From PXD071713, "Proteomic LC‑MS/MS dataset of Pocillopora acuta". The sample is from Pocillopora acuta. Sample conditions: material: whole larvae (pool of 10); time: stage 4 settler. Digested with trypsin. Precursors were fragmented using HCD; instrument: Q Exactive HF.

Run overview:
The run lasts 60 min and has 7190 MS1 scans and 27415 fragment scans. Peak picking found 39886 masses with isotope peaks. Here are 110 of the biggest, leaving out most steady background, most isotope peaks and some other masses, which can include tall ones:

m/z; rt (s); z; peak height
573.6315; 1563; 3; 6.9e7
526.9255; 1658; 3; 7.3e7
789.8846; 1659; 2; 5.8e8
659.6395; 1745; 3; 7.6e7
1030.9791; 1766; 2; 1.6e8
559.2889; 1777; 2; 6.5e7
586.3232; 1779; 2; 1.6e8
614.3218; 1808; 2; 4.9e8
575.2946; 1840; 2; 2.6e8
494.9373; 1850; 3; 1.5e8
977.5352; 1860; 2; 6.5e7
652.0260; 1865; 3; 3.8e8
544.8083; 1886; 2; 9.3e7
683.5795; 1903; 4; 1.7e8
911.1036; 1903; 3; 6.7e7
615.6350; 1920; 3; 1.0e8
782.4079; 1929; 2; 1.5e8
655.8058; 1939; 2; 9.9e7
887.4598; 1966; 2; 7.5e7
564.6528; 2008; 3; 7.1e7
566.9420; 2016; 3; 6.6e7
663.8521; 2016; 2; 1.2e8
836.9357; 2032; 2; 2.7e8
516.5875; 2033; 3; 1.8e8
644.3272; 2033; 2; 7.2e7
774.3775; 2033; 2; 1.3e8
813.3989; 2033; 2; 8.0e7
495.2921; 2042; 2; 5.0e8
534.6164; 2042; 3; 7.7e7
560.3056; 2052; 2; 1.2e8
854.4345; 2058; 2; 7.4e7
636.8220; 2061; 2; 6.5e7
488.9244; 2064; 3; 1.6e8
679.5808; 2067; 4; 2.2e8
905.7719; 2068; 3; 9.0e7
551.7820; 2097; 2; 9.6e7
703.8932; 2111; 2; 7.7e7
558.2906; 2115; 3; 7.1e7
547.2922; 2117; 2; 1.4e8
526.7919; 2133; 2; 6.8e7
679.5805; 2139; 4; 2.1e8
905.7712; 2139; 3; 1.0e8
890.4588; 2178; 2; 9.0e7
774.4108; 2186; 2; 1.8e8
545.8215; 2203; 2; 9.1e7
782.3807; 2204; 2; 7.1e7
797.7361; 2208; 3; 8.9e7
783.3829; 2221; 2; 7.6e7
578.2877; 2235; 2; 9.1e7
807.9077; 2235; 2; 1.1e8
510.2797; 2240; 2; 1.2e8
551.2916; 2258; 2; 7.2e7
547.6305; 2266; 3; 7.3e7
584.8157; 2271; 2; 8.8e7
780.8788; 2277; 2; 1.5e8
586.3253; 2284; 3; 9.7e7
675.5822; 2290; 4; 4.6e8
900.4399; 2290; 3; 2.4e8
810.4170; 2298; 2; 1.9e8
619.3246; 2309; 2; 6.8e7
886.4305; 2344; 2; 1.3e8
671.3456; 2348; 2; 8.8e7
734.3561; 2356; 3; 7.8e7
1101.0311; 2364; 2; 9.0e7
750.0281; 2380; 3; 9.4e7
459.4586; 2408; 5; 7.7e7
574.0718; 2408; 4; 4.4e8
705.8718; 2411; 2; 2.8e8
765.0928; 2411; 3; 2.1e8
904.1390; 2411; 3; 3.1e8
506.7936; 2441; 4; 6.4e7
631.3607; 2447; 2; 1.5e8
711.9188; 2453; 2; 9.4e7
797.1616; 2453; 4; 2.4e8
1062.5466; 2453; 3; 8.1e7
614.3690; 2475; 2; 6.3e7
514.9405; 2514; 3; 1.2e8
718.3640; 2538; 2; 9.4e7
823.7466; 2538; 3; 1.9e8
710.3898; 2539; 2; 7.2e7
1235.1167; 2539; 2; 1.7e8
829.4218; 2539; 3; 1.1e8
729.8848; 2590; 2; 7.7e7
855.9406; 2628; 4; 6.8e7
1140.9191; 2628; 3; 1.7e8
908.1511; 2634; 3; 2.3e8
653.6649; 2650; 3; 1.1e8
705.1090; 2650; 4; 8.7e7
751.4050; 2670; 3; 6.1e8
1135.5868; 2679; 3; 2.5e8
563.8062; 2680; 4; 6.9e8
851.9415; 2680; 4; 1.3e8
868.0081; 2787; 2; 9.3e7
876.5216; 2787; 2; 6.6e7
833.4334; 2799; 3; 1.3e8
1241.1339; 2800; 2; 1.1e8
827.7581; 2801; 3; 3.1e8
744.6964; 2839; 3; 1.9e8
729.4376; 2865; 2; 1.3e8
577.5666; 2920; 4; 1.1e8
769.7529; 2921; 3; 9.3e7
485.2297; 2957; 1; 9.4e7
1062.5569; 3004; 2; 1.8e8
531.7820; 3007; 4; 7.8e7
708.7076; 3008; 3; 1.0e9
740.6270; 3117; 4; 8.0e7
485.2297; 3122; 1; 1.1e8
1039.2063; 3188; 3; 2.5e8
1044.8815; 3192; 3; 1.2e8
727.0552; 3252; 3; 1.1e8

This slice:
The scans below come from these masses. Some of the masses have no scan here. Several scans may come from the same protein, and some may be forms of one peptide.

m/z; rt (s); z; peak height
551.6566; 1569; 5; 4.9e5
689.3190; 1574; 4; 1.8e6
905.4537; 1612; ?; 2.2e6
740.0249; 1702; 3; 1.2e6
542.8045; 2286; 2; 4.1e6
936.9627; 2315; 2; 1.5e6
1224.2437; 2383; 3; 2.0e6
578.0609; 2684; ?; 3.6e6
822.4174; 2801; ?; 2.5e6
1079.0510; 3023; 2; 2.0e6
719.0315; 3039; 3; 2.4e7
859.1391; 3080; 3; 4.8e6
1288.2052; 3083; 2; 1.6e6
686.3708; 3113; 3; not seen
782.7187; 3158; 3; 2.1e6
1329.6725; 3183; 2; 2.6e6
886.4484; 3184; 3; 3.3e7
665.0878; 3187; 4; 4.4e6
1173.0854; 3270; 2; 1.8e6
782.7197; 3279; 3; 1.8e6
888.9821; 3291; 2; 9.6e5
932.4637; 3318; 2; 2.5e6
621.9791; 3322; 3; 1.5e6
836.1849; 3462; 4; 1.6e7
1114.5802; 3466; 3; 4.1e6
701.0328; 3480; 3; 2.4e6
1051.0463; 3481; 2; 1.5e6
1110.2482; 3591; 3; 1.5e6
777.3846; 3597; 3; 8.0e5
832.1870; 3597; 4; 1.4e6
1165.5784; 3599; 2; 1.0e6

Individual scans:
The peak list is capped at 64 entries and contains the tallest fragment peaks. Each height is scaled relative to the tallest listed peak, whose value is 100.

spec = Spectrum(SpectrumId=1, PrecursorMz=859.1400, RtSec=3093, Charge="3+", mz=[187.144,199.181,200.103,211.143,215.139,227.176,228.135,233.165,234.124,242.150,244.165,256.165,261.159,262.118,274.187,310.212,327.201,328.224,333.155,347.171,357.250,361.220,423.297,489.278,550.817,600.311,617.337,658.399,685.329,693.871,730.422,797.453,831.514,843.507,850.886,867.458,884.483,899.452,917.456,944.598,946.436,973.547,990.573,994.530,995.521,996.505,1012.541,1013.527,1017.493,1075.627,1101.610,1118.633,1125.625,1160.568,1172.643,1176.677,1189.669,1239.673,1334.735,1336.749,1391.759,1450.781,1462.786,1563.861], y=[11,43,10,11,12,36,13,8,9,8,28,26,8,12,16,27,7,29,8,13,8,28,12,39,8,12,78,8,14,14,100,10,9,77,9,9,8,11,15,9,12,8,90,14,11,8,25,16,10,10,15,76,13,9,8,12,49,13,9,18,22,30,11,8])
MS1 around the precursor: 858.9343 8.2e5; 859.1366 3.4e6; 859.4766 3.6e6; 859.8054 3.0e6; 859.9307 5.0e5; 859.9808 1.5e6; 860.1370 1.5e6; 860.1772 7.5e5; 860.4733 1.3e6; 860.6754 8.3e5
Explained peaks:
ion	m/z
internal-IT-CO	187.144
a2	199.181
internal-AQ	200.103
internal-IT	215.139
b2	227.176
internal-IN	228.135
internal-FL-CO	233.165
internal-NF-CO	234.124
internal-QI	242.150
internal-FL	261.159
internal-NF	262.118
y2	274.187
b3-H2O	310.212
b3	328.224
internal-NFA	333.155
internal-FAQ	347.171
y3	361.220
b4-H2O	423.297
y4	489.278
y9-H2O(2+)	550.817
y5-NH3	600.311
y5	617.337
y6	730.422
b8	797.453
y7	843.507
b9-NH3	867.458
b9	884.483
y8-NH3	973.547
y8	990.573
b10-H2O	994.530
b10-NH3	995.521
b10	1012.541
y9-NH3	1101.610
y9	1118.633
b11	1125.625
y10-NH3	1172.643
y10	1189.669
b12	1239.673
y11	1336.749
y12	1450.781
y13	1563.861
Rank 1: IITIGGNQSQINFAQFLLQQSVR
Confidence: 0.99
Source protein: K Homology domain-containing protein (pdam_00000794, A0A3M6TVQ0, Pocillopora damicornis)

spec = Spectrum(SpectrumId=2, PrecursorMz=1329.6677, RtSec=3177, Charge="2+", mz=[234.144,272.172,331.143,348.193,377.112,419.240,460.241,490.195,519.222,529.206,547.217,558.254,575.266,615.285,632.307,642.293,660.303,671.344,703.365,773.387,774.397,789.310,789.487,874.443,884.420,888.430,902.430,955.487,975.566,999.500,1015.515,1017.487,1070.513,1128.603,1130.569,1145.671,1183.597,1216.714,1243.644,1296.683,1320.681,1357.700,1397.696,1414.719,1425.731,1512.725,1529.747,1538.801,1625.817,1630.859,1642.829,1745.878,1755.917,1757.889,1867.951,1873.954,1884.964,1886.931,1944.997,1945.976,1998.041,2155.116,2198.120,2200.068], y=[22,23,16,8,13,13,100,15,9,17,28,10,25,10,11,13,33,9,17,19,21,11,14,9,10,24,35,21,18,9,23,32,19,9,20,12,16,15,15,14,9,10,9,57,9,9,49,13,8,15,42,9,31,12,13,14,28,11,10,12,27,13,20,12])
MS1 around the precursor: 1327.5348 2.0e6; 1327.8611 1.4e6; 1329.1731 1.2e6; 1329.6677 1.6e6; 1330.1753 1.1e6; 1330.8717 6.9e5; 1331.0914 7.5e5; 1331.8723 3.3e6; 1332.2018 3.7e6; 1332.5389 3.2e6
Explained peaks:
ion	m/z
y2	234.144
b3	331.143
internal-C[Carbamidomethyl]SE	377.112
y4	460.241
internal-IC[Carbamidomethyl]SE	490.195
a5	519.222
b5-H2O	529.206
b5	547.217
y5	575.266
a6	632.307
b6-H2O	642.293
b6	660.303
y6	703.365
b7	773.387
y7	774.397
b8-H2O	884.420
b8	902.430
b9	1015.515
y9	1017.487
b10	1128.603
y10	1130.569
y12	1357.700
y13-NH3	1397.696
y13	1414.719
y14-NH3	1512.725
y14	1529.747
y15-NH3	1625.817
y15	1642.829
y16	1755.917
y17-NH3	1867.951
y17	1884.964
y18	1998.041
b20	2198.120
Rank 1: GIC[Carbamidomethyl]SEILELLDGNLIENAKDPESK picked at isotope +1
Confidence: 0.99
Source protein: 14-3-3 domain-containing protein (pdam_00013981, A0A3M6TIC7, Pocillopora damicornis)

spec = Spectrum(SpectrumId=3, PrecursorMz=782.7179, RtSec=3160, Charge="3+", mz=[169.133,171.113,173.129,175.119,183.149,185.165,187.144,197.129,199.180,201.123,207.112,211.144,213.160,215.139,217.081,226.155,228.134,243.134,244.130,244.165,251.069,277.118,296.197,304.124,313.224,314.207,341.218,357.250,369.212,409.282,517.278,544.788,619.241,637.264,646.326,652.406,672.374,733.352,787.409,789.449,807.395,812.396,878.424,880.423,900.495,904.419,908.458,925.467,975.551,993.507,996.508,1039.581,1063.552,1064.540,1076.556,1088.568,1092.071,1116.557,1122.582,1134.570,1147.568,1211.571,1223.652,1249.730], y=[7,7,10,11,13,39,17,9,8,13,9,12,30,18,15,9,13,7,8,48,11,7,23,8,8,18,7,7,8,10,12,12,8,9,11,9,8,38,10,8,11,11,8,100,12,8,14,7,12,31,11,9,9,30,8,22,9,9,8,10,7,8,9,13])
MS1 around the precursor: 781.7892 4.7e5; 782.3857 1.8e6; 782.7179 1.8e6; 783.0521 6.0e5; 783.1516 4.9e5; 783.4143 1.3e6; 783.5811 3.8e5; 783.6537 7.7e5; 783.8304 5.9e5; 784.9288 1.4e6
Explained peaks:
ion	m/z
internal-LP-CO	183.149
a2	185.165
internal-LT-CO	187.144
internal-LT-H2O	197.129
internal-LP	211.144
b2	213.160
internal-LT	215.139
internal-SE	217.081
y2-H2O	226.155
internal-TAA	244.130
y2	244.165
b3-H2O	296.197
b3	314.207
y3	357.250
b4-H2O	409.282
y4	517.278
y5	646.326
b7-H2O	652.406
y6	733.352
y7	880.423
y8	993.507
y9	1064.540
b11-H2O	1116.557
b11	1134.570
y10	1211.571
Rank 1: VLTITAAYDDAM[Oxidation]AIFSEC[Carbamidomethyl]LPK picked at isotope +1
Confidence: 0.99
Source protein: K Homology domain-containing protein (pdam_00000794, A0A3M6TVQ0, Pocillopora damicornis)

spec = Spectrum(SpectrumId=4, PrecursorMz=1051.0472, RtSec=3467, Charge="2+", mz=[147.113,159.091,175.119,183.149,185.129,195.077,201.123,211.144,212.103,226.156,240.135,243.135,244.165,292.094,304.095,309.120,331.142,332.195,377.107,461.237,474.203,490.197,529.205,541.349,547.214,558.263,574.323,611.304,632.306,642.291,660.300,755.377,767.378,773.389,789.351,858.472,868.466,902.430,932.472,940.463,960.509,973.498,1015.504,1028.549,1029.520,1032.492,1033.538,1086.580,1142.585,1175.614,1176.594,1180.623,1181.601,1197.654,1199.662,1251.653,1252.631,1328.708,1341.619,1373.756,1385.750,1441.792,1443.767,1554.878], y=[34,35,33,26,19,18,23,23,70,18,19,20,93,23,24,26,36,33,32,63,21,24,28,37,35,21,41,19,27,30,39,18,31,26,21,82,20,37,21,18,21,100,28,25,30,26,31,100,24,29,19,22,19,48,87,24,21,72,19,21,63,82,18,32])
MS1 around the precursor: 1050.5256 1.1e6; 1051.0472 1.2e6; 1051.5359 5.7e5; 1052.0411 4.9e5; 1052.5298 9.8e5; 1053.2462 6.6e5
Explained peaks:
ion	m/z
y1	147.113
y2-NH3	201.123
internal-EI	243.135
b3	331.142
y3	332.195
y4	461.237
internal-IC[Carbamidomethyl]SE	490.197
b5-H2O	529.205
b5	547.214
y5	574.323
a6	632.306
b6-H2O	642.291
b6	660.300
b7-H2O	755.377
b7	773.389
y8	858.472
b8	902.430
y9	973.498
b9	1015.504
y10	1086.580
y11	1199.662
y12	1328.708
y13	1441.792
y14	1554.878
Rank 1: GIC[Carbamidomethyl]SEILELLDGNLIENAK
Confidence: 0.99
Source protein: 14-3-3 domain-containing protein (pdam_00013981, A0A3M6TIC7, Pocillopora damicornis)

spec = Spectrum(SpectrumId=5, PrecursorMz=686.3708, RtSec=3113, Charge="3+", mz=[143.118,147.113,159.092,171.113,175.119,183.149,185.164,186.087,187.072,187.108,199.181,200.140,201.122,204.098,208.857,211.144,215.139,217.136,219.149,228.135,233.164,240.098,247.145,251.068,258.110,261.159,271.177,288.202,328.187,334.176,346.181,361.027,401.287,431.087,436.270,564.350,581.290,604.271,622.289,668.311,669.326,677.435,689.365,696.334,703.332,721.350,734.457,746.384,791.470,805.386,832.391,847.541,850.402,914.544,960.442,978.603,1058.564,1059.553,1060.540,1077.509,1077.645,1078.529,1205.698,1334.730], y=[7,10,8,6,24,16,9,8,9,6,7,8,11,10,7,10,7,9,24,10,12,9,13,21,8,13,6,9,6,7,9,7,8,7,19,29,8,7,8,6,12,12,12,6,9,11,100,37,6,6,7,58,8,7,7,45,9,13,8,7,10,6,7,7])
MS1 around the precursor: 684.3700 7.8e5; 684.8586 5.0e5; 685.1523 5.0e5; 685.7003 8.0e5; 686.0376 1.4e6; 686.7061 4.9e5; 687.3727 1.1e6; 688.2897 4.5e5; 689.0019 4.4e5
Explained peaks:
ion	m/z
internal-LG-CO	143.118
internal-LG	171.113
y1	175.119
internal-QV-CO	200.140
a2	219.149
internal-QV	228.135
internal-EQ-H2O	240.098
b2	247.145
internal-EQ	258.110
y2-NH3	271.177
y2	288.202
b3	334.176
y3	401.287
y4	564.350
b7-H2O	604.271
b7	622.289
y5	677.435
b8-H2O	703.332
b8	721.350
y6	734.457
b9-H2O	832.391
y7	847.541
b9	850.402
b10-H2O	960.442
b11	1077.509
y9	1077.645
y10	1205.698
Rank 1: VFSSGSGVEQVMLGLYIIR picked at isotope +2
Confidence: 0.99
Source protein: U6 snRNA-associated Sm-like protein LSm8 (LSM8, A0A3M6UVH5, Pocillopora damicornis)

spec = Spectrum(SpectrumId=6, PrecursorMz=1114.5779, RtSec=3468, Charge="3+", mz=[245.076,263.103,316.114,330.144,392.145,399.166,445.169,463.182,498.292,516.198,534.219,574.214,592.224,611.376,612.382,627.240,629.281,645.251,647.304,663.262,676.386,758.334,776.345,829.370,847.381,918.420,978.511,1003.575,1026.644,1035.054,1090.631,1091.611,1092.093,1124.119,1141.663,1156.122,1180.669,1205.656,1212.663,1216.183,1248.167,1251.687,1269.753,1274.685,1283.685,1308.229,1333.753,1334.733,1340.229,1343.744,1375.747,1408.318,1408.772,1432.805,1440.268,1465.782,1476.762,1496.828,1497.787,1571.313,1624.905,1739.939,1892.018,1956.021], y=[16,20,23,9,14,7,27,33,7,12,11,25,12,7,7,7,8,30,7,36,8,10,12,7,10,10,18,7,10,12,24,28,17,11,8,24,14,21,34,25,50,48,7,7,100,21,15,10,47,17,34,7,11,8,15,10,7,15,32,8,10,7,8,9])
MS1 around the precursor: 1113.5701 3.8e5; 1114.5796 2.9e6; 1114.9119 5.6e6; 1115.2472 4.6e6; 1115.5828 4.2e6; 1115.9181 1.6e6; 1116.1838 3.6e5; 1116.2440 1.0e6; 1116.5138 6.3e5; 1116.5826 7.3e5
Explained peaks:
ion	m/z
internal-DE	245.076
internal-FD	263.103
internal-DEA	316.114
b3-H2O	330.144
internal-FDE	392.145
b4-H2O	445.169
b4	463.182
b5-H2O	574.214
b5	592.224
y5-CH4SO	612.382
b6-H2O	645.251
b6	663.262
y5	676.386
b7-H2O	758.334
b7	776.345
b8-H2O	829.370
b8	847.381
b9	918.420
y16(2+)	978.511
y17(2+)	1035.054
y9	1090.631
y18(2+)	1091.611
y19-CH4SO(2+)	1124.119
y10-CH4SO	1141.663
y19(2+)	1156.122
y10	1205.656
y20(2+)	1212.663
y21-CH4SO(2+)	1216.183
y21(2+)	1248.167
y22-CH4SO(2+)	1251.687
y11-CH4SO	1269.753
y22-H2O(2+)	1274.685
y22(2+)	1283.685
y23-CH4SO(2+)	1308.229
y11	1333.753
y23(2+)	1340.229
y24(2+)	1375.747
y25(2+)	1440.268
y26-CH4SO(2+)	1465.782
y12	1496.828
y26(2+)	1497.787
y27(2+)	1571.313
y13	1624.905
y14	1739.939
y16-CH4SO	1892.018
y16	1956.021
Rank 1: EAFDEAIAALELLSEDKYKDSTLIM[Oxidation]QLLR
Confidence: 0.99
Source protein: 14-3-3 domain-containing protein (pdam_00013981, A0A3M6TIC7, Pocillopora damicornis)

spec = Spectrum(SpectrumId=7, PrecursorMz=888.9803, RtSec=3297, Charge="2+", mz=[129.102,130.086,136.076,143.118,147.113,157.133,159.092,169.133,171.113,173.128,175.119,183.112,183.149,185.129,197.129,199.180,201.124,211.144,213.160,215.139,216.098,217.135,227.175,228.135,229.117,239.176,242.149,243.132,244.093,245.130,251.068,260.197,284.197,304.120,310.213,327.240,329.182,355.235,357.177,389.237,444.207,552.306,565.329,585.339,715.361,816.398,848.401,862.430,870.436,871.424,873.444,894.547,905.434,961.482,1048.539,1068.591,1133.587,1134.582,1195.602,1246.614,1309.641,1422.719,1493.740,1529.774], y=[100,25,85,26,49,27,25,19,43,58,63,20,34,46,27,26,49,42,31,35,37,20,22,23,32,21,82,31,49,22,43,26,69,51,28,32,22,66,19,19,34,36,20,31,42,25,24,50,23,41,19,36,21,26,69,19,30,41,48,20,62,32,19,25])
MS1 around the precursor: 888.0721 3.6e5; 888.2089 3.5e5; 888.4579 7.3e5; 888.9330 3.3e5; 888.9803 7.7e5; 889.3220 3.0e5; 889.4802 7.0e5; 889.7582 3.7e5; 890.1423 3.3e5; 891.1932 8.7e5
Explained peaks:
ion	m/z
y1-H2O	129.102
y1-NH3	130.086
imm Y	136.076
a2	143.118
y1	147.113
b2	171.113
internal-GLA	242.149
y2	260.197
b3	284.197
a4	327.240
b4	355.235
y3	389.237
y4	552.306
b6-NH3	565.329
y5	715.361
y6	862.430
y8	1048.539
y9	1195.602
y10	1309.641
y11	1422.719
y12	1493.740
Rank 1: LGLALNFSVFYYEIK
Confidence: 0.99
Source protein: 14-3-3 domain-containing protein (pdam_00013981, A0A3M6TIC7, Pocillopora damicornis)

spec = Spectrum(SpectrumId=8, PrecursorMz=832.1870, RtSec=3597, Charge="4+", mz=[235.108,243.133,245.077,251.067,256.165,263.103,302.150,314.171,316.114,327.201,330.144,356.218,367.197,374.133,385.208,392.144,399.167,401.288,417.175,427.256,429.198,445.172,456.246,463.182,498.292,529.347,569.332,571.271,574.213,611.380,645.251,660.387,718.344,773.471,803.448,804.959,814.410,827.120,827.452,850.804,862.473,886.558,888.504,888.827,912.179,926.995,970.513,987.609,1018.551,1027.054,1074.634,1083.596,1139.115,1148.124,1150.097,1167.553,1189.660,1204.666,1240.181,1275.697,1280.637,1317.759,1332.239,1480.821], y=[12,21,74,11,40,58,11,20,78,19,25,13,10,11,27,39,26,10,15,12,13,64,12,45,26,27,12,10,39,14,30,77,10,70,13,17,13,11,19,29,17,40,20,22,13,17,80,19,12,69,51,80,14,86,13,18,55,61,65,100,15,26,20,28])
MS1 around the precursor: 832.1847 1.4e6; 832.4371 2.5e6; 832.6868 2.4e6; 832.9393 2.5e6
Against scan 6, the neutral mass is about 15.99 Da lighter. Shared peaks include scan 6's b4. Shifted by that mass: scan 6's y5 to 660.387, y9 to 1074.634, y10 to 1189.660, y11 to 1317.759, y12 to 1480.821.
Explained peaks:
ion	m/z
internal-FD-CO	235.108
internal-LE	243.133
internal-DE	245.077
internal-AIA	256.165
internal-FD	263.103
internal-EAI	314.171
internal-DEA	316.114
internal-AIAA	327.201
b3-H2O	330.144
internal-LEL	356.218
internal-FDE-H2O	374.133
internal-EAIA	385.208
internal-FDE	392.144
y3	401.288
internal-ALEL	427.256
internal-DEAI	429.198
b4-H2O	445.172
b4	463.182
y4	529.347
b5-H2O	574.213
b6-H2O	645.251
y5	660.387
y6	773.471
y20(3+)	803.448
y13(2+)	804.959
y21(3+)	827.120
y21(3+) isotope	827.452
y22(3+)	850.804
y14(2+)	862.473
y7	886.558
y23(3+)	888.504
y24(3+)	912.179
y15(2+)	926.995
y16(2+)	970.513
y8	987.609
y17-NH3(2+)	1018.551
y17(2+)	1027.054
y9	1074.634
y18(2+)	1083.596
y19-H2O(2+)	1139.115
y19(2+)	1148.124
y10	1189.660
y20(2+)	1204.666
y21(2+)	1240.181
y22(2+)	1275.697
y11	1317.759
y23(2+)	1332.239
y12	1480.821
Rank 1: EAFDEAIAALELLSEDKYKDSTLIMQLLR
Confidence: 0.99
Source protein: 14-3-3 domain-containing protein (pdam_00013981, A0A3M6TIC7, Pocillopora damicornis)

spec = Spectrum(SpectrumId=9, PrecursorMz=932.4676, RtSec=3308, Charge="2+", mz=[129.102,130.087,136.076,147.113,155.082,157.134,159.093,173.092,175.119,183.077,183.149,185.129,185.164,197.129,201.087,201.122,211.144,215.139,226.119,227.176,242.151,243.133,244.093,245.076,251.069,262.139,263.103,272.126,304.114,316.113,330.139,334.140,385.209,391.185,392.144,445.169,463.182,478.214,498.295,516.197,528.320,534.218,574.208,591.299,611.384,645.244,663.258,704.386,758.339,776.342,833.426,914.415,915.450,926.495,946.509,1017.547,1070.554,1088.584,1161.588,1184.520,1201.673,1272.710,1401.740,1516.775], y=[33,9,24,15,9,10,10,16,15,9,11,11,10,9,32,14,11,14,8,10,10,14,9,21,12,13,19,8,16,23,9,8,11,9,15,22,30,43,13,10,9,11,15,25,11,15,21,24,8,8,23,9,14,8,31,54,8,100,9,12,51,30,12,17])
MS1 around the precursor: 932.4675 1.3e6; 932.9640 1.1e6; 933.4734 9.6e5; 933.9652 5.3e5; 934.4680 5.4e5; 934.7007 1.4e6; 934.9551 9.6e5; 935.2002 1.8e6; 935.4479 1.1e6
Relative to scan 6, the neutral mass is about 1477.79 Da lighter. Shared peaks include scan 6's b4, b6 and b7. Shifted by that mass: scan 6's y13 to 147.113 (y1 here).
Explained peaks:
ion	m/z
y1-H2O	129.102
y1-NH3	130.087
y1	147.113
internal-AI-CO	157.134
a2	173.092
b2-H2O	183.077
internal-AI	185.129
b2	201.087
internal-LS	201.122
internal-LE-CO	215.139
internal-LL	227.176
internal-LE	243.133
internal-DE	245.076
y2	262.139
internal-FD	263.103
internal-DEA	316.113
internal-AFD	334.140
internal-EAIA	385.209
y3	391.185
internal-FDE	392.144
b4-H2O	445.169
b4	463.182
y4	478.214
b5-H2O	574.208
y5	591.299
b6	663.258
y6	704.386
b7-H2O	758.339
b7	776.342
y7	833.426
y8	946.509
y9	1017.547
y10	1088.584
y11	1201.673
y12	1272.710
y13	1401.740
y14	1516.775
Rank 1: EAFDEAIAALELLSEDK
Confidence: 0.99
Source protein: 14-3-3 domain-containing protein (pdam_00013981, A0A3M6TIC7, Pocillopora damicornis)

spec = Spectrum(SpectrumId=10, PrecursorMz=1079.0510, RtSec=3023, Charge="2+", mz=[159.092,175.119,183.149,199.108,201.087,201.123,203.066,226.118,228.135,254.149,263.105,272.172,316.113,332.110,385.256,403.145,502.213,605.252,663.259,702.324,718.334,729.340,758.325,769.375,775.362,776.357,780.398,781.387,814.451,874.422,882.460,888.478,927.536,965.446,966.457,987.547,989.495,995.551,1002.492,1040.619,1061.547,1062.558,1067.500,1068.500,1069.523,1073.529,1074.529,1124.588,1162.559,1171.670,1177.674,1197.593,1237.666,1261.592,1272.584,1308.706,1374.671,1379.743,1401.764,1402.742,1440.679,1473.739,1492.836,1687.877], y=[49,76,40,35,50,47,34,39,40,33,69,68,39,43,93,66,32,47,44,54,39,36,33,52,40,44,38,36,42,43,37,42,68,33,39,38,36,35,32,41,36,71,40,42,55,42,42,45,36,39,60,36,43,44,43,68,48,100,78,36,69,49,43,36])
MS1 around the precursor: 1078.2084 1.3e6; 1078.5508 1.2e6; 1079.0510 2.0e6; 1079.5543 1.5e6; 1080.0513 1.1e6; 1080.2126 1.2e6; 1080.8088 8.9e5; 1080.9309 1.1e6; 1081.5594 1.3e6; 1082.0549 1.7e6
Explained peaks:
ion	m/z
b2	201.087
internal-DEA	316.113
internal-SED	332.110
b6	663.259
b7-H2O	758.325
y6	769.375
b7	776.357
y7	882.460
y8	995.551
precursor-NH3(2+)	1069.523
y9	1124.588
y10	1237.666
y11	1308.706
y12	1379.743
b14	1473.739
y13	1492.836
Rank 1: EAFDEAIAALELLSEDKYK picked at isotope +2
Confidence: 0.99
Source protein: 14-3-3 domain-containing protein (pdam_00013981, A0A3M6TIC7, Pocillopora damicornis)

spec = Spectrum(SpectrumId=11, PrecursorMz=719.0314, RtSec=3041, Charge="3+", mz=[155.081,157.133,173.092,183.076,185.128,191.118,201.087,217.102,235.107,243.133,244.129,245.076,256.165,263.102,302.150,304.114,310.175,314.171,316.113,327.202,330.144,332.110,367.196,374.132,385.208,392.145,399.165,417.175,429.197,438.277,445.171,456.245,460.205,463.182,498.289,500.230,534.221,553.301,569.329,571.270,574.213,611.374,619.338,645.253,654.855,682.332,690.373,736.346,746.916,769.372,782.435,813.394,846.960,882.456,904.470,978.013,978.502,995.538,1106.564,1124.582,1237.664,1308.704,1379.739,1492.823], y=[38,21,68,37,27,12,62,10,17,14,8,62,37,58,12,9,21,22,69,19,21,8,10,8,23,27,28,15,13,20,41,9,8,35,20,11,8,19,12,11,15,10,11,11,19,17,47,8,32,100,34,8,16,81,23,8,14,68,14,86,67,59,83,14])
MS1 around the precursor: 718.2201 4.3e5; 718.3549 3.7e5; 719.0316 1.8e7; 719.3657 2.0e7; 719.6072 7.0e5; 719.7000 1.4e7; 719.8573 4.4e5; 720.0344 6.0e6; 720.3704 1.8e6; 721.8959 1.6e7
Compared with scan 9, this peptide measures about 291.15 Da heavier. Recurring here: that scan's b2 and b4. Shifted by that mass: that scan's y2 to 553.301 (y4 here), y4 to 769.372 (y6 here), y5 to 882.456 (y7 here), y6 to 995.538 (y8 here), y7 to 1124.582 (y9 here).
Explained peaks:
ion	m/z
internal-AI-CO	157.133
a2	173.092
b2-H2O	183.076
internal-AI	185.128
b2	201.087
internal-FD-CO	235.107
internal-LE	243.133
internal-DK	244.129
internal-DE	245.076
internal-AIA	256.165
internal-FD	263.102
y2	310.175
internal-EAI	314.171
internal-DEA	316.113
internal-AIAA	327.202
b3-H2O	330.144
internal-SED	332.110
internal-FDE-H2O	374.132
internal-EAIA	385.208
internal-FDE	392.145
internal-DEAI	429.197
b4-H2O	445.171
internal-SEDK	460.205
b4	463.182
y4	553.301
b5-H2O	574.213
y10(2+)	619.338
b6-H2O	645.253
y11(2+)	654.855
y12(2+)	690.373
y13(2+)	746.916
y6	769.372
y14(2+)	782.435
y15(2+)	846.960
y7	882.456
y16(2+)	904.470
y8	995.538
y9-H2O	1106.564
y9	1124.582
y10	1237.664
y11	1308.704
y12	1379.739
y13	1492.823
Rank 1: EAFDEAIAALELLSEDKYK
Confidence: 0.99
Source protein: 14-3-3 domain-containing protein (pdam_00013981, A0A3M6TIC7, Pocillopora damicornis)

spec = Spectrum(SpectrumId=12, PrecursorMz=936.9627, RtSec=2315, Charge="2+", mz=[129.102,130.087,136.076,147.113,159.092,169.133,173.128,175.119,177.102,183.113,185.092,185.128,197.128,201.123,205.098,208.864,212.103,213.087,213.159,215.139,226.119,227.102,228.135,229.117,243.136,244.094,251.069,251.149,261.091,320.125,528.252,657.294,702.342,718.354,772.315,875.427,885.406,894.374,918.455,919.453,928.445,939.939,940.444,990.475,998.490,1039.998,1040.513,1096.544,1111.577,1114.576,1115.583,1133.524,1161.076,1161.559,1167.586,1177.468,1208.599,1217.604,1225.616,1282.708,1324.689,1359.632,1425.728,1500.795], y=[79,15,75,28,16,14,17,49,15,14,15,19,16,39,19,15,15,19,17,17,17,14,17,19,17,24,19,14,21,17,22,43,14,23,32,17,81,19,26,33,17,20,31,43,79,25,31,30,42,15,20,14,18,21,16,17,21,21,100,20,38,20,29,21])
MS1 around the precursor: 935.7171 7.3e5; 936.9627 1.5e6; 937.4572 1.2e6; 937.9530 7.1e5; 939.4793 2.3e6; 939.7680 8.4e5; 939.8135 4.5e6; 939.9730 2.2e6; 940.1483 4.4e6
Explained peaks:
ion	m/z
y1	175.119
a2	177.102
b2	205.098
b3	320.125
y4	528.252
y5	657.294
y6	772.315
b8	875.427
y7	885.406
precursor-NH3(2+)	928.445
y8	998.490
y9	1111.577
y10-NH3	1208.599
y10	1225.616
y11	1324.689
y12	1425.728
Rank 1: GFDQTVNLILDESHER
Confidence: 0.90
Source protein: U6 snRNA-associated Sm-like protein LSm8 (LSM8, A0A3M6UVH5, Pocillopora damicornis)

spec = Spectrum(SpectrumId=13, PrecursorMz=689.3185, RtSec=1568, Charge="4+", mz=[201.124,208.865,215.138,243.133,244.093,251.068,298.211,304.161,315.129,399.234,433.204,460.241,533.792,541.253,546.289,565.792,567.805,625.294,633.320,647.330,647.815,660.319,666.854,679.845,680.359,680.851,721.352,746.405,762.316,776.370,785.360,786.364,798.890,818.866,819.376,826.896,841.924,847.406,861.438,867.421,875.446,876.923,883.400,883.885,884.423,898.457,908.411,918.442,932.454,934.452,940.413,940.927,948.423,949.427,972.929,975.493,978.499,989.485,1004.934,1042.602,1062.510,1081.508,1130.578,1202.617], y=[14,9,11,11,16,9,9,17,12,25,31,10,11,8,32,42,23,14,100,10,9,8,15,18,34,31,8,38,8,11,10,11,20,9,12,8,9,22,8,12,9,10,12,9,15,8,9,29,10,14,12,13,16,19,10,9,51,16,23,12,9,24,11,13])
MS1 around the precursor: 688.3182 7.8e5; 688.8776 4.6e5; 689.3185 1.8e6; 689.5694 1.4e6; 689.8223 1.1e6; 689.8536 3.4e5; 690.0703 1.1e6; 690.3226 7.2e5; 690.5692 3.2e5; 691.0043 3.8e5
Explained peaks:
ion	m/z
internal-EGG	244.093
internal-IAL	298.211
y2	304.161
y3	433.204
y4	546.289
y5	633.320
y6	746.405
b13(2+)	818.866
y7	875.446
b16(2+)	940.413
y9	989.485
b17(2+)	1004.934
Rank 1: YDEM[Oxidation]KDHM[Oxidation]KEIALEGGELSIEER
Confidence: 0.90
Source protein: 14-3-3 domain-containing protein (pdam_00013981, A0A3M6TIC7, Pocillopora damicornis)

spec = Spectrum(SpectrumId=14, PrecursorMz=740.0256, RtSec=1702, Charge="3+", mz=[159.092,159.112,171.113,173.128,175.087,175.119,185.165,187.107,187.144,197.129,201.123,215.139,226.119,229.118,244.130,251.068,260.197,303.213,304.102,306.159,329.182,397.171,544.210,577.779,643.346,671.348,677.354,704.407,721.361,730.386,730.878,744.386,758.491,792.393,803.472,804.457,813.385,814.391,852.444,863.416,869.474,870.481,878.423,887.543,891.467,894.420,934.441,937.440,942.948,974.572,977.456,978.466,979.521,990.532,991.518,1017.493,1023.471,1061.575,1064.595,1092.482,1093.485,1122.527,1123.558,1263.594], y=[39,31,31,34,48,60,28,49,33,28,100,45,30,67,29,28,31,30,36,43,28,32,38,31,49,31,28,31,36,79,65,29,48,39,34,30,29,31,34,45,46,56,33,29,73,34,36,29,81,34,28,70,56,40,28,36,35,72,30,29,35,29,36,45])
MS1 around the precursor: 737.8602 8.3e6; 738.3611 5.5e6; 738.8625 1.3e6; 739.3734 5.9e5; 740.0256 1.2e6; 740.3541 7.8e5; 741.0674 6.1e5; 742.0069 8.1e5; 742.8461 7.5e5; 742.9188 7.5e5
Explained peaks: no ion series assigned
Rank 1: not identified

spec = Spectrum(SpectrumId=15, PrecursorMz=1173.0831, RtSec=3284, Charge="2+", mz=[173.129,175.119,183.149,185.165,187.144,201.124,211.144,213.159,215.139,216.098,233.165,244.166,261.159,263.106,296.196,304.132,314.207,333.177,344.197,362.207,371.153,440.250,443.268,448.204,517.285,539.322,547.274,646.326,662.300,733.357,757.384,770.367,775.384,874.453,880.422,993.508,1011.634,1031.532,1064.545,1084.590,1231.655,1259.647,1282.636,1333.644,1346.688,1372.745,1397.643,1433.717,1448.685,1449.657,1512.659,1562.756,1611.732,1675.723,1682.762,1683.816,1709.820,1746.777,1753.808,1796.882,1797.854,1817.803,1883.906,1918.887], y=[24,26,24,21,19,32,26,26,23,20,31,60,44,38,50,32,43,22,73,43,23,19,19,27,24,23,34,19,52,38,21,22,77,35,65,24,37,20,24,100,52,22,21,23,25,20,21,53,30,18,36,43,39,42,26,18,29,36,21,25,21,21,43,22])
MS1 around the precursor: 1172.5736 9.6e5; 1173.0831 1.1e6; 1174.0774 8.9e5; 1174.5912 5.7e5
Explained peaks:
ion	m/z
a2	185.165
b2	213.159
y2	244.166
b3-H2O	296.196
b3	314.207
y4	517.285
y5	646.326
y6	733.357
y7	880.422
y8	993.508
y9	1064.545
y11	1282.636
y12-CH4SO	1333.644
y12	1397.643
y13	1512.659
y14-CH4SO	1611.732
y14	1675.723
y15	1746.777
y16-CH4SO	1753.808
y16	1817.803
y17	1918.887
Rank 1: VLTITAAYDDAM[Oxidation]AIFSEC[Carbamidomethyl]LPK
Confidence: 0.90
Source protein: K Homology domain-containing protein (pdam_00000794, A0A3M6TVQ0, Pocillopora damicornis)
Probable second peptide in the scan: LFTVSSFESDFPLVLDVDGEK (2+, m/z 1172.58): b2 261.159, y3 333.177, b3 362.207, y4 448.204, y5 547.274, y6 662.300, y7 775.384, y8 874.453, y10 1084.590, y11 1231.655, y12 1346.688, y13 1433.717, y14 1562.756, y15 1709.820

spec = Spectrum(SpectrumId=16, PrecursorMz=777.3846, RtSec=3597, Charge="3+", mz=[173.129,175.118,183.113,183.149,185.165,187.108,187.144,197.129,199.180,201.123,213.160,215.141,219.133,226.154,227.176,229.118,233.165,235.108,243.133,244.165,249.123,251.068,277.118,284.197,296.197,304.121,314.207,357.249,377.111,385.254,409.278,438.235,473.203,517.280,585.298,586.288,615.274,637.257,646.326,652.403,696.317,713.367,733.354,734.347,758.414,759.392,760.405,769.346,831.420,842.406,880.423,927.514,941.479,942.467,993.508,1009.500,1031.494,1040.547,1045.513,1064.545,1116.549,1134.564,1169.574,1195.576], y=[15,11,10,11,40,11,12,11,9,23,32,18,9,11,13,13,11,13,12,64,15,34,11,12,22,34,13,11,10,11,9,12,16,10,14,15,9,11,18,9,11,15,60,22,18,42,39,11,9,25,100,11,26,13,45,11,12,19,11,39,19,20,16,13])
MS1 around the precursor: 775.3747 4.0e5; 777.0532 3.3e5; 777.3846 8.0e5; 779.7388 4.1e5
Explained peaks:
ion	m/z
a2	185.165
internal-LT-CO	187.144
internal-LT-H2O	197.129
b2	213.160
internal-LT	215.141
y2-H2O	226.154
internal-AY	235.108
y2	244.165
b3-H2O	296.197
b3	314.207
y3	357.249
internal-SEC[Carbamidomethyl]	377.111
b4-H2O	409.278
y4	517.280
y5	646.326
b7-H2O	652.403
y6	733.354
y7	880.423
y8	993.508
b10-H2O	1045.513
y9	1064.545
b11-H2O	1116.549
b11	1134.564
y10	1195.576
Rank 1: VLTITAAYDDAMAIFSEC[Carbamidomethyl]LPK picked at isotope +1
Confidence: 0.99
Source protein: K Homology domain-containing protein (pdam_00000794, A0A3M6TVQ0, Pocillopora damicornis)

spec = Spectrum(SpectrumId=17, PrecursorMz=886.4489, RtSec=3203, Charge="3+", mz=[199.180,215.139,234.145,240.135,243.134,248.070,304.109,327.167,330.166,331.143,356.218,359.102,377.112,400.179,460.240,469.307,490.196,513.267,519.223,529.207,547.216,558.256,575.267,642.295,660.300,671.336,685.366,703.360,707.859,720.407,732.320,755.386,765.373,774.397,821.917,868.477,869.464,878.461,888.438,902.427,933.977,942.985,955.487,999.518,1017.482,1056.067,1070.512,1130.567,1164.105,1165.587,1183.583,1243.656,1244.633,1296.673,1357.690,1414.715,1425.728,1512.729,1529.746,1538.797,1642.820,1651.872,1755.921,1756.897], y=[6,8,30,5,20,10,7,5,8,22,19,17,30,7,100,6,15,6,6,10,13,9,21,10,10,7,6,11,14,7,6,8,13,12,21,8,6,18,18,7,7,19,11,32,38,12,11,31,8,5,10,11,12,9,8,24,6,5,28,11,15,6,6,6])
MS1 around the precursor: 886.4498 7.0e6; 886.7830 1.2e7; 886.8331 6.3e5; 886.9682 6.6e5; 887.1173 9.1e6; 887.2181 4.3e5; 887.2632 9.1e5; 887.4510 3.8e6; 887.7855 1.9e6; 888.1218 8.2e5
Against scan 4, the neutral mass is about 556.25 Da heavier. Shared peaks include scan 4's b3, b5, b6 and b8. Moved by the same mass: that scan's y1 to 703.360 (y6 here), y3 to 888.438 (y8 here), y4 to 1017.482 (y9 here), y5 to 1130.567 (y10 here), y9 to 1529.746 (y14 here).
Explained peaks:
ion	m/z
internal-EI-CO	215.139
y2	234.145
internal-EI	243.134
internal-C[Carbamidomethyl]S	248.070
internal-SEI	330.166
b3	331.143
internal-EIL	356.218
internal-C[Carbamidomethyl]SE-H2O	359.102
internal-C[Carbamidomethyl]SE	377.112
internal-LDGN	400.179
y4	460.240
internal-IC[Carbamidomethyl]SE	490.196
a5	519.223
b5-H2O	529.207
b5	547.216
y5	575.267
b6-H2O	642.295
b6	660.300
y6	703.360
y13(2+)	707.859
b7-H2O	755.386
y14(2+)	765.373
y7	774.397
y15(2+)	821.917
y16-H2O(2+)	869.464
y16(2+)	878.461
y8	888.438
b8	902.427
y17-H2O(2+)	933.977
y17(2+)	942.985
y18(2+)	999.518
y9	1017.482
y19(2+)	1056.067
y10	1130.567
y21(2+)	1164.105
y11	1243.656
y12	1357.690
y14-NH3	1512.729
y14	1529.746
y15	1642.820
y16	1755.921
Rank 1: GIC[Carbamidomethyl]SEILELLDGNLIENAKDPESK
Confidence: 0.99
Source protein: 14-3-3 domain-containing protein (pdam_00013981, A0A3M6TIC7, Pocillopora damicornis)

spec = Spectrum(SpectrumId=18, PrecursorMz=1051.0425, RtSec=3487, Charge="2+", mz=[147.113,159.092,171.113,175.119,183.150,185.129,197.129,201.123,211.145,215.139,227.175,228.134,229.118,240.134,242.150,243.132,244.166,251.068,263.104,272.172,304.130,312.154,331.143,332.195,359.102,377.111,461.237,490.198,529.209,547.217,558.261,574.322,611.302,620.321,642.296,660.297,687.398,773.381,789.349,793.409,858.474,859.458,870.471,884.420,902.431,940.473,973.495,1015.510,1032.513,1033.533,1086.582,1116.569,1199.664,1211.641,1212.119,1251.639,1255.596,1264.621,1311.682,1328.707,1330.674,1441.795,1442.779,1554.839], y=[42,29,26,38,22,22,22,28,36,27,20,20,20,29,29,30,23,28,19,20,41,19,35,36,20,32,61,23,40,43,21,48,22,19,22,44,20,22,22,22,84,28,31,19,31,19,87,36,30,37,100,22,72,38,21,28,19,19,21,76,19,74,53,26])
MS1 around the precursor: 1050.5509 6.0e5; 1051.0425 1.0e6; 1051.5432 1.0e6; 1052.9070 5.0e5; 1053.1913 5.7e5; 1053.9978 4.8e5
The same precursor as scan 4 and at about the same time. The peaks in common include scan 4's y4, y5, y8, y9, y10, y11, y12 and y13.
Explained peaks:
ion	m/z
y1	147.113
b2	171.113
y2-NH3	201.123
internal-EI-CO	215.139
internal-IL	227.175
internal-NL	228.134
internal-LD	229.118
internal-EI	243.132
b3	331.143
y3	332.195
internal-C[Carbamidomethyl]SE-H2O	359.102
internal-C[Carbamidomethyl]SE	377.111
y4	461.237
internal-IC[Carbamidomethyl]SE	490.198
b5-H2O	529.209
b5	547.217
y5	574.322
b6-H2O	642.296
b6	660.297
y6	687.398
b7	773.381
y8	858.474
b8-H2O	884.420
b8	902.431
y9	973.495
b9	1015.510
y10	1086.582
y11	1199.664
y12-NH3	1311.682
y12	1328.707
y13	1441.795
Rank 1: GIC[Carbamidomethyl]SEILELLDGNLIENAK
Confidence: 0.99
Source protein: 14-3-3 domain-containing protein (pdam_00013981, A0A3M6TIC7, Pocillopora damicornis)

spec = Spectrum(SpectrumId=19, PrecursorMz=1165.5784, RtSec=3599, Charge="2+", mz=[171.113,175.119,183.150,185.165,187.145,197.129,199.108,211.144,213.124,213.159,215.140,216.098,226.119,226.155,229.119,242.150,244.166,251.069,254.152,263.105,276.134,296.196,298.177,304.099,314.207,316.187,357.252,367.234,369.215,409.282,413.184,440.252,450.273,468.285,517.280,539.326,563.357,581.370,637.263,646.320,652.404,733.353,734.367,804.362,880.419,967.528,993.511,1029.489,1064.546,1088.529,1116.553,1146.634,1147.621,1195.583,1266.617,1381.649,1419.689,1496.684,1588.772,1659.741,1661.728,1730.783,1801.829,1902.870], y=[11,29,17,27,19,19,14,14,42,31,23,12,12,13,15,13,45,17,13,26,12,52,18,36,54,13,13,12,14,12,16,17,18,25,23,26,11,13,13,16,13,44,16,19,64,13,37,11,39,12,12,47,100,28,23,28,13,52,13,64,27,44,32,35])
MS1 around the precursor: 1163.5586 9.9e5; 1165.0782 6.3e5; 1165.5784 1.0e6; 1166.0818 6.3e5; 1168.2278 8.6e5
Explained peaks:
ion	m/z
internal-LP-CO	183.150
a2	185.165
internal-LT-CO	187.145
internal-LT-H2O	197.129
internal-LP	211.144
b2	213.159
internal-LT	215.140
y2-H2O	226.155
y2	244.166
b3-H2O	296.196
internal-TIT-H2O	298.177
b3	314.207
internal-TIT	316.187
y3	357.252
b4-H2O	409.282
y4	517.280
b6-H2O	581.370
y5	646.320
b7-H2O	652.404
y6	733.353
y7	880.419
y8	993.511
y9	1064.546
b11-H2O	1116.553
y10	1195.583
y11	1266.617
y12	1381.649
y13	1496.684
y14	1659.741
y15	1730.783
y16	1801.829
y17	1902.870
Rank 1: VLTITAAYDDAMAIFSEC[Carbamidomethyl]LPK picked at isotope +1
Confidence: 0.99
Source protein: K Homology domain-containing protein (pdam_00000794, A0A3M6TVQ0, Pocillopora damicornis)

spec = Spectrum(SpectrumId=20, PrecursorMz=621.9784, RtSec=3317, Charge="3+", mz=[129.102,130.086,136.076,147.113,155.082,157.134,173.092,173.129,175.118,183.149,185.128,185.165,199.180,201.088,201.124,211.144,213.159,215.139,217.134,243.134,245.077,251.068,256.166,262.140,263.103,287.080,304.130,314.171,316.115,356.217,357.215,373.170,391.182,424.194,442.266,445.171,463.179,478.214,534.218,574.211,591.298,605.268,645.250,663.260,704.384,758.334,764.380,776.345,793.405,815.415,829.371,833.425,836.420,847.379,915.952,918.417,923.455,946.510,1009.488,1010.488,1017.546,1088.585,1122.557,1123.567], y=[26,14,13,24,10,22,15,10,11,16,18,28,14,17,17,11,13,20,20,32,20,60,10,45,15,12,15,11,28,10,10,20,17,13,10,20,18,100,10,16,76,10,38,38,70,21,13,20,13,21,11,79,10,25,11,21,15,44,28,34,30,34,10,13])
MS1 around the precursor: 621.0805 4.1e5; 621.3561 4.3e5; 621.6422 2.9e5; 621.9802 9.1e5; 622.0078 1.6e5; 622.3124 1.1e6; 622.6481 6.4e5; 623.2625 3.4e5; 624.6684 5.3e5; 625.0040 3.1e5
The same neutral mass as scan 9, in a different charge state and at about the same time. The peaks in common include that scan's y3, y4, y5, y6, y7, y8, y9 and y10.
Explained peaks:
ion	m/z
y1-H2O	129.102
y1-NH3	130.086
y1	147.113
internal-AI-CO	157.134
a2	173.092
internal-LS-CO	173.129
internal-AI	185.128
b2	201.088
internal-LS	201.124
internal-LE-CO	215.139
internal-LE	243.134
internal-DE	245.077
internal-AIA	256.166
y2	262.140
internal-FD	263.103
internal-EAI	314.171
internal-DEA	316.115
internal-LEL	356.217
y3-H2O	373.170
y3	391.182
b4-H2O	445.171
b4	463.179
y4	478.214
b5-H2O	574.211
y5	591.298
b6-H2O	645.250
b6	663.260
y6	704.384
b7-H2O	758.334
b7	776.345
y7-H2O	815.415
b8-H2O	829.371
y7	833.425
b8	847.379
b9	918.417
y8	946.510
y9	1017.546
y10	1088.585
Rank 1: EAFDEAIAALELLSEDK
Confidence: 0.99
Source protein: 14-3-3 domain-containing protein (pdam_00013981, A0A3M6TIC7, Pocillopora damicornis)

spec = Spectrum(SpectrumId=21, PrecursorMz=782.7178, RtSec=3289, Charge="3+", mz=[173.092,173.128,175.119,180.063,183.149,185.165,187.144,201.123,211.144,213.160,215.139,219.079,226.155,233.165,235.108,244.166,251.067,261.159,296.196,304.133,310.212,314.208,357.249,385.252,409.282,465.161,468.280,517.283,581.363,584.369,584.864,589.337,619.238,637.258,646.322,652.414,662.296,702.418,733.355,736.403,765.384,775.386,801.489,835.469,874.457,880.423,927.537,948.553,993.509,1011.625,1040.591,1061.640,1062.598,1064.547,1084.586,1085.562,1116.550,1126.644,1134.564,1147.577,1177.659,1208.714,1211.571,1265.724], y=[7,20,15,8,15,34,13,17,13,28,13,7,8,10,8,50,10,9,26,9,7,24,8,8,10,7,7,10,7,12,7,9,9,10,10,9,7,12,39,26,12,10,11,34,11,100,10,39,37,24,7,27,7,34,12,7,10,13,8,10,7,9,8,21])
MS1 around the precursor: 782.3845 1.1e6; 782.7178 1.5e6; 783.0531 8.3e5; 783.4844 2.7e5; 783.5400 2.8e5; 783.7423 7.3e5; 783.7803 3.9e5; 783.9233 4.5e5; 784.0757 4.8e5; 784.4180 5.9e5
Explained peaks:
ion	m/z
internal-TA	173.092
internal-LP-CO	183.149
a2	185.165
internal-LT-CO	187.144
internal-LP	211.144
b2	213.160
internal-LT	215.139
internal-AM[Oxidation]	219.079
y2-H2O	226.155
internal-IF-CO	233.165
internal-AY	235.108
y2	244.166
internal-IF	261.159
b3-H2O	296.196
b3	314.208
y3	357.249
b4-H2O	409.282
internal-AYDD	465.161
y4	517.283
b6-H2O	581.363
y5	646.322
y6	733.355
y7	880.423
y8	993.509
y9	1064.547
b11-H2O	1116.550
b11	1134.564
y10-CH4SO	1147.577
y10	1211.571
Rank 1: VLTITAAYDDAM[Oxidation]AIFSEC[Carbamidomethyl]LPK picked at isotope +1
Confidence: 0.99
Source protein: K Homology domain-containing protein (pdam_00000794, A0A3M6TVQ0, Pocillopora damicornis)

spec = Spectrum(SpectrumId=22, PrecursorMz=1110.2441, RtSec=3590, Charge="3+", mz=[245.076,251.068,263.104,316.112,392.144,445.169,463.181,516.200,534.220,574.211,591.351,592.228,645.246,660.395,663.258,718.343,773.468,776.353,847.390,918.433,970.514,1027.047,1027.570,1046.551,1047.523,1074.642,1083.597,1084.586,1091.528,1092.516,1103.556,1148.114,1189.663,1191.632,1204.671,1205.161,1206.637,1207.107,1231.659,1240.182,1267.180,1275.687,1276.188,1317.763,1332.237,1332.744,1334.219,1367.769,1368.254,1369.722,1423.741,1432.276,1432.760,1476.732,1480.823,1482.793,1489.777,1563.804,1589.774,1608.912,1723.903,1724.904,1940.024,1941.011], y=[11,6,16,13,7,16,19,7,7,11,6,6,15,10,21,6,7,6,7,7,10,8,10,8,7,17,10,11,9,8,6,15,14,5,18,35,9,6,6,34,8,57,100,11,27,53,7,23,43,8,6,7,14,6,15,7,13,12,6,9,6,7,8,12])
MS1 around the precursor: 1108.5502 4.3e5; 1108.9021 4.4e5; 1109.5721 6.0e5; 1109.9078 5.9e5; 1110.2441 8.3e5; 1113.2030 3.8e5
Explained peaks:
ion	m/z
internal-DE	245.076
internal-FD	263.104
internal-DEA	316.112
internal-FDE	392.144
b4-H2O	445.169
b4	463.181
b5-H2O	574.211
b5	592.228
b6-H2O	645.246
y5	660.395
b6	663.258
y6	773.468
b7	776.353
b8	847.390
b9	918.433
y16(2+)	970.514
y17(2+)	1027.047
y9	1074.642
y18(2+)	1083.597
precursor-NH3(3+)	1103.556
y19(2+)	1148.114
y10	1189.663
y20(2+)	1204.671
y21-NH3(2+)	1231.659
y21(2+)	1240.182
y22-NH3(2+)	1267.180
y22(2+)	1275.687
y22(2+) isotope	1276.188
y11	1317.763
y23(2+)	1332.237
y23(2+) isotope	1332.744
y24(2+)	1367.769
y25-NH3(2+)	1423.741
y25(2+)	1432.276
y12	1480.823
y26(2+)	1489.777
y13	1608.912
y16	1940.024
y16 isotope	1941.011
Rank 1: EAFDEAIAALELLSEDKYKDSTLIMQLLR picked at isotope +3
Confidence: 0.99
Source protein: 14-3-3 domain-containing protein (pdam_00013981, A0A3M6TIC7, Pocillopora damicornis)

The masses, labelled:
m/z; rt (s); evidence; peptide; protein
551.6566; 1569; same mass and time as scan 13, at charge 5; YDEM[Oxidation]KDHM[Oxidation]KEIALEGGELSIEER; 14-3-3 domain-containing protein (A0A3M6TIC7)
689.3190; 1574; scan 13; YDEM[Oxidation]KDHM[Oxidation]KEIALEGGELSIEER; 14-3-3 domain-containing protein (A0A3M6TIC7)
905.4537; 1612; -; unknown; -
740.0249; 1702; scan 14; unknown; -
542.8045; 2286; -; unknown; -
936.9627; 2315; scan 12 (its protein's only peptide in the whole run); GFDQTVNLILDESHER; LSM8 (rests on one peptide)
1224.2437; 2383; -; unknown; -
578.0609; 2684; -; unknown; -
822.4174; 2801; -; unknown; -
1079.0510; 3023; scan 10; EAFDEAIAALELLSEDKYK picked at isotope +2; 14-3-3 domain-containing protein (A0A3M6TIC7)
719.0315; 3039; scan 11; EAFDEAIAALELLSEDKYK; 14-3-3 domain-containing protein (A0A3M6TIC7)
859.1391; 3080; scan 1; IITIGGNQSQINFAQFLLQQSVR; K Homology domain-containing protein (A0A3M6TVQ0)
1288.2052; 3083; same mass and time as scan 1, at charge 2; IITIGGNQSQINFAQFLLQQSVR; K Homology domain-containing protein (A0A3M6TVQ0)
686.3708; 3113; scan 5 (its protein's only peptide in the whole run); VFSSGSGVEQVMLGLYIIR picked at isotope +2; LSM8 (rests on one peptide)
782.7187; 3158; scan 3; VLTITAAYDDAM[Oxidation]AIFSEC[Carbamidomethyl]LPK picked at isotope +1; K Homology domain-containing protein (A0A3M6TVQ0)
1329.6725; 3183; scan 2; GIC[Carbamidomethyl]SEILELLDGNLIENAKDPESK picked at isotope +1; 14-3-3 domain-containing protein (A0A3M6TIC7)
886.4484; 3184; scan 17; GIC[Carbamidomethyl]SEILELLDGNLIENAKDPESK; 14-3-3 domain-containing protein (A0A3M6TIC7)
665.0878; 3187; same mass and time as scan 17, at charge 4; GIC[Carbamidomethyl]SEILELLDGNLIENAKDPESK; 14-3-3 domain-containing protein (A0A3M6TIC7)
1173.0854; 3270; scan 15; VLTITAAYDDAM[Oxidation]AIFSEC[Carbamidomethyl]LPK; K Homology domain-containing protein (A0A3M6TVQ0)
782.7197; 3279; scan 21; VLTITAAYDDAM[Oxidation]AIFSEC[Carbamidomethyl]LPK picked at isotope +1; K Homology domain-containing protein (A0A3M6TVQ0)
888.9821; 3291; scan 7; LGLALNFSVFYYEIK; 14-3-3 domain-containing protein (A0A3M6TIC7)
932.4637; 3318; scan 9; EAFDEAIAALELLSEDK; 14-3-3 domain-containing protein (A0A3M6TIC7)
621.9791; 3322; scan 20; EAFDEAIAALELLSEDK; 14-3-3 domain-containing protein (A0A3M6TIC7)
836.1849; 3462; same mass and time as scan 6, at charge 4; EAFDEAIAALELLSEDKYKDSTLIM[Oxidation]QLLR; 14-3-3 domain-containing protein (A0A3M6TIC7)
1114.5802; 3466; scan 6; EAFDEAIAALELLSEDKYKDSTLIM[Oxidation]QLLR; 14-3-3 domain-containing protein (A0A3M6TIC7)
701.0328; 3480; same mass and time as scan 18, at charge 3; GIC[Carbamidomethyl]SEILELLDGNLIENAK; 14-3-3 domain-containing protein (A0A3M6TIC7)
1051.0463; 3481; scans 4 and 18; GIC[Carbamidomethyl]SEILELLDGNLIENAK; 14-3-3 domain-containing protein (A0A3M6TIC7)
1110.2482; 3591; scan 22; EAFDEAIAALELLSEDKYKDSTLIMQLLR picked at isotope +3; 14-3-3 domain-containing protein (A0A3M6TIC7)
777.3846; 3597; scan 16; VLTITAAYDDAMAIFSEC[Carbamidomethyl]LPK picked at isotope +1; K Homology domain-containing protein (A0A3M6TVQ0)
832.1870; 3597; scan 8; EAFDEAIAALELLSEDKYKDSTLIMQLLR; 14-3-3 domain-containing protein (A0A3M6TIC7)
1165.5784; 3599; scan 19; VLTITAAYDDAMAIFSEC[Carbamidomethyl]LPK picked at isotope +1; K Homology domain-containing protein (A0A3M6TVQ0)

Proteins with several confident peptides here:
- Scans 1, 3, 15, 16, 19 and 21: 2 peptides of K Homology domain-containing protein (pdam_00000794, A0A3M6TVQ0, Pocillopora damicornis). These scans cover residues 85-105 and 332-354 of its 361 residues.
- Scans 2, 4, 6, 7, 8, 9, 10, 11, 13, 17, 18, 20 and 22: 7 peptides of 14-3-3 domain-containing protein (pdam_00013981, A0A3M6TIC7, Pocillopora damicornis). These scans cover residues 20-42, 92-115, 171-185 and 197-225 of its 381 residues.
- Scans 5 and 12: 2 peptides of U6 snRNA-associated Sm-like protein LSm8 (LSM8, A0A3M6UVH5, Pocillopora damicornis). These scans cover residues 29-63 of its 96 residues.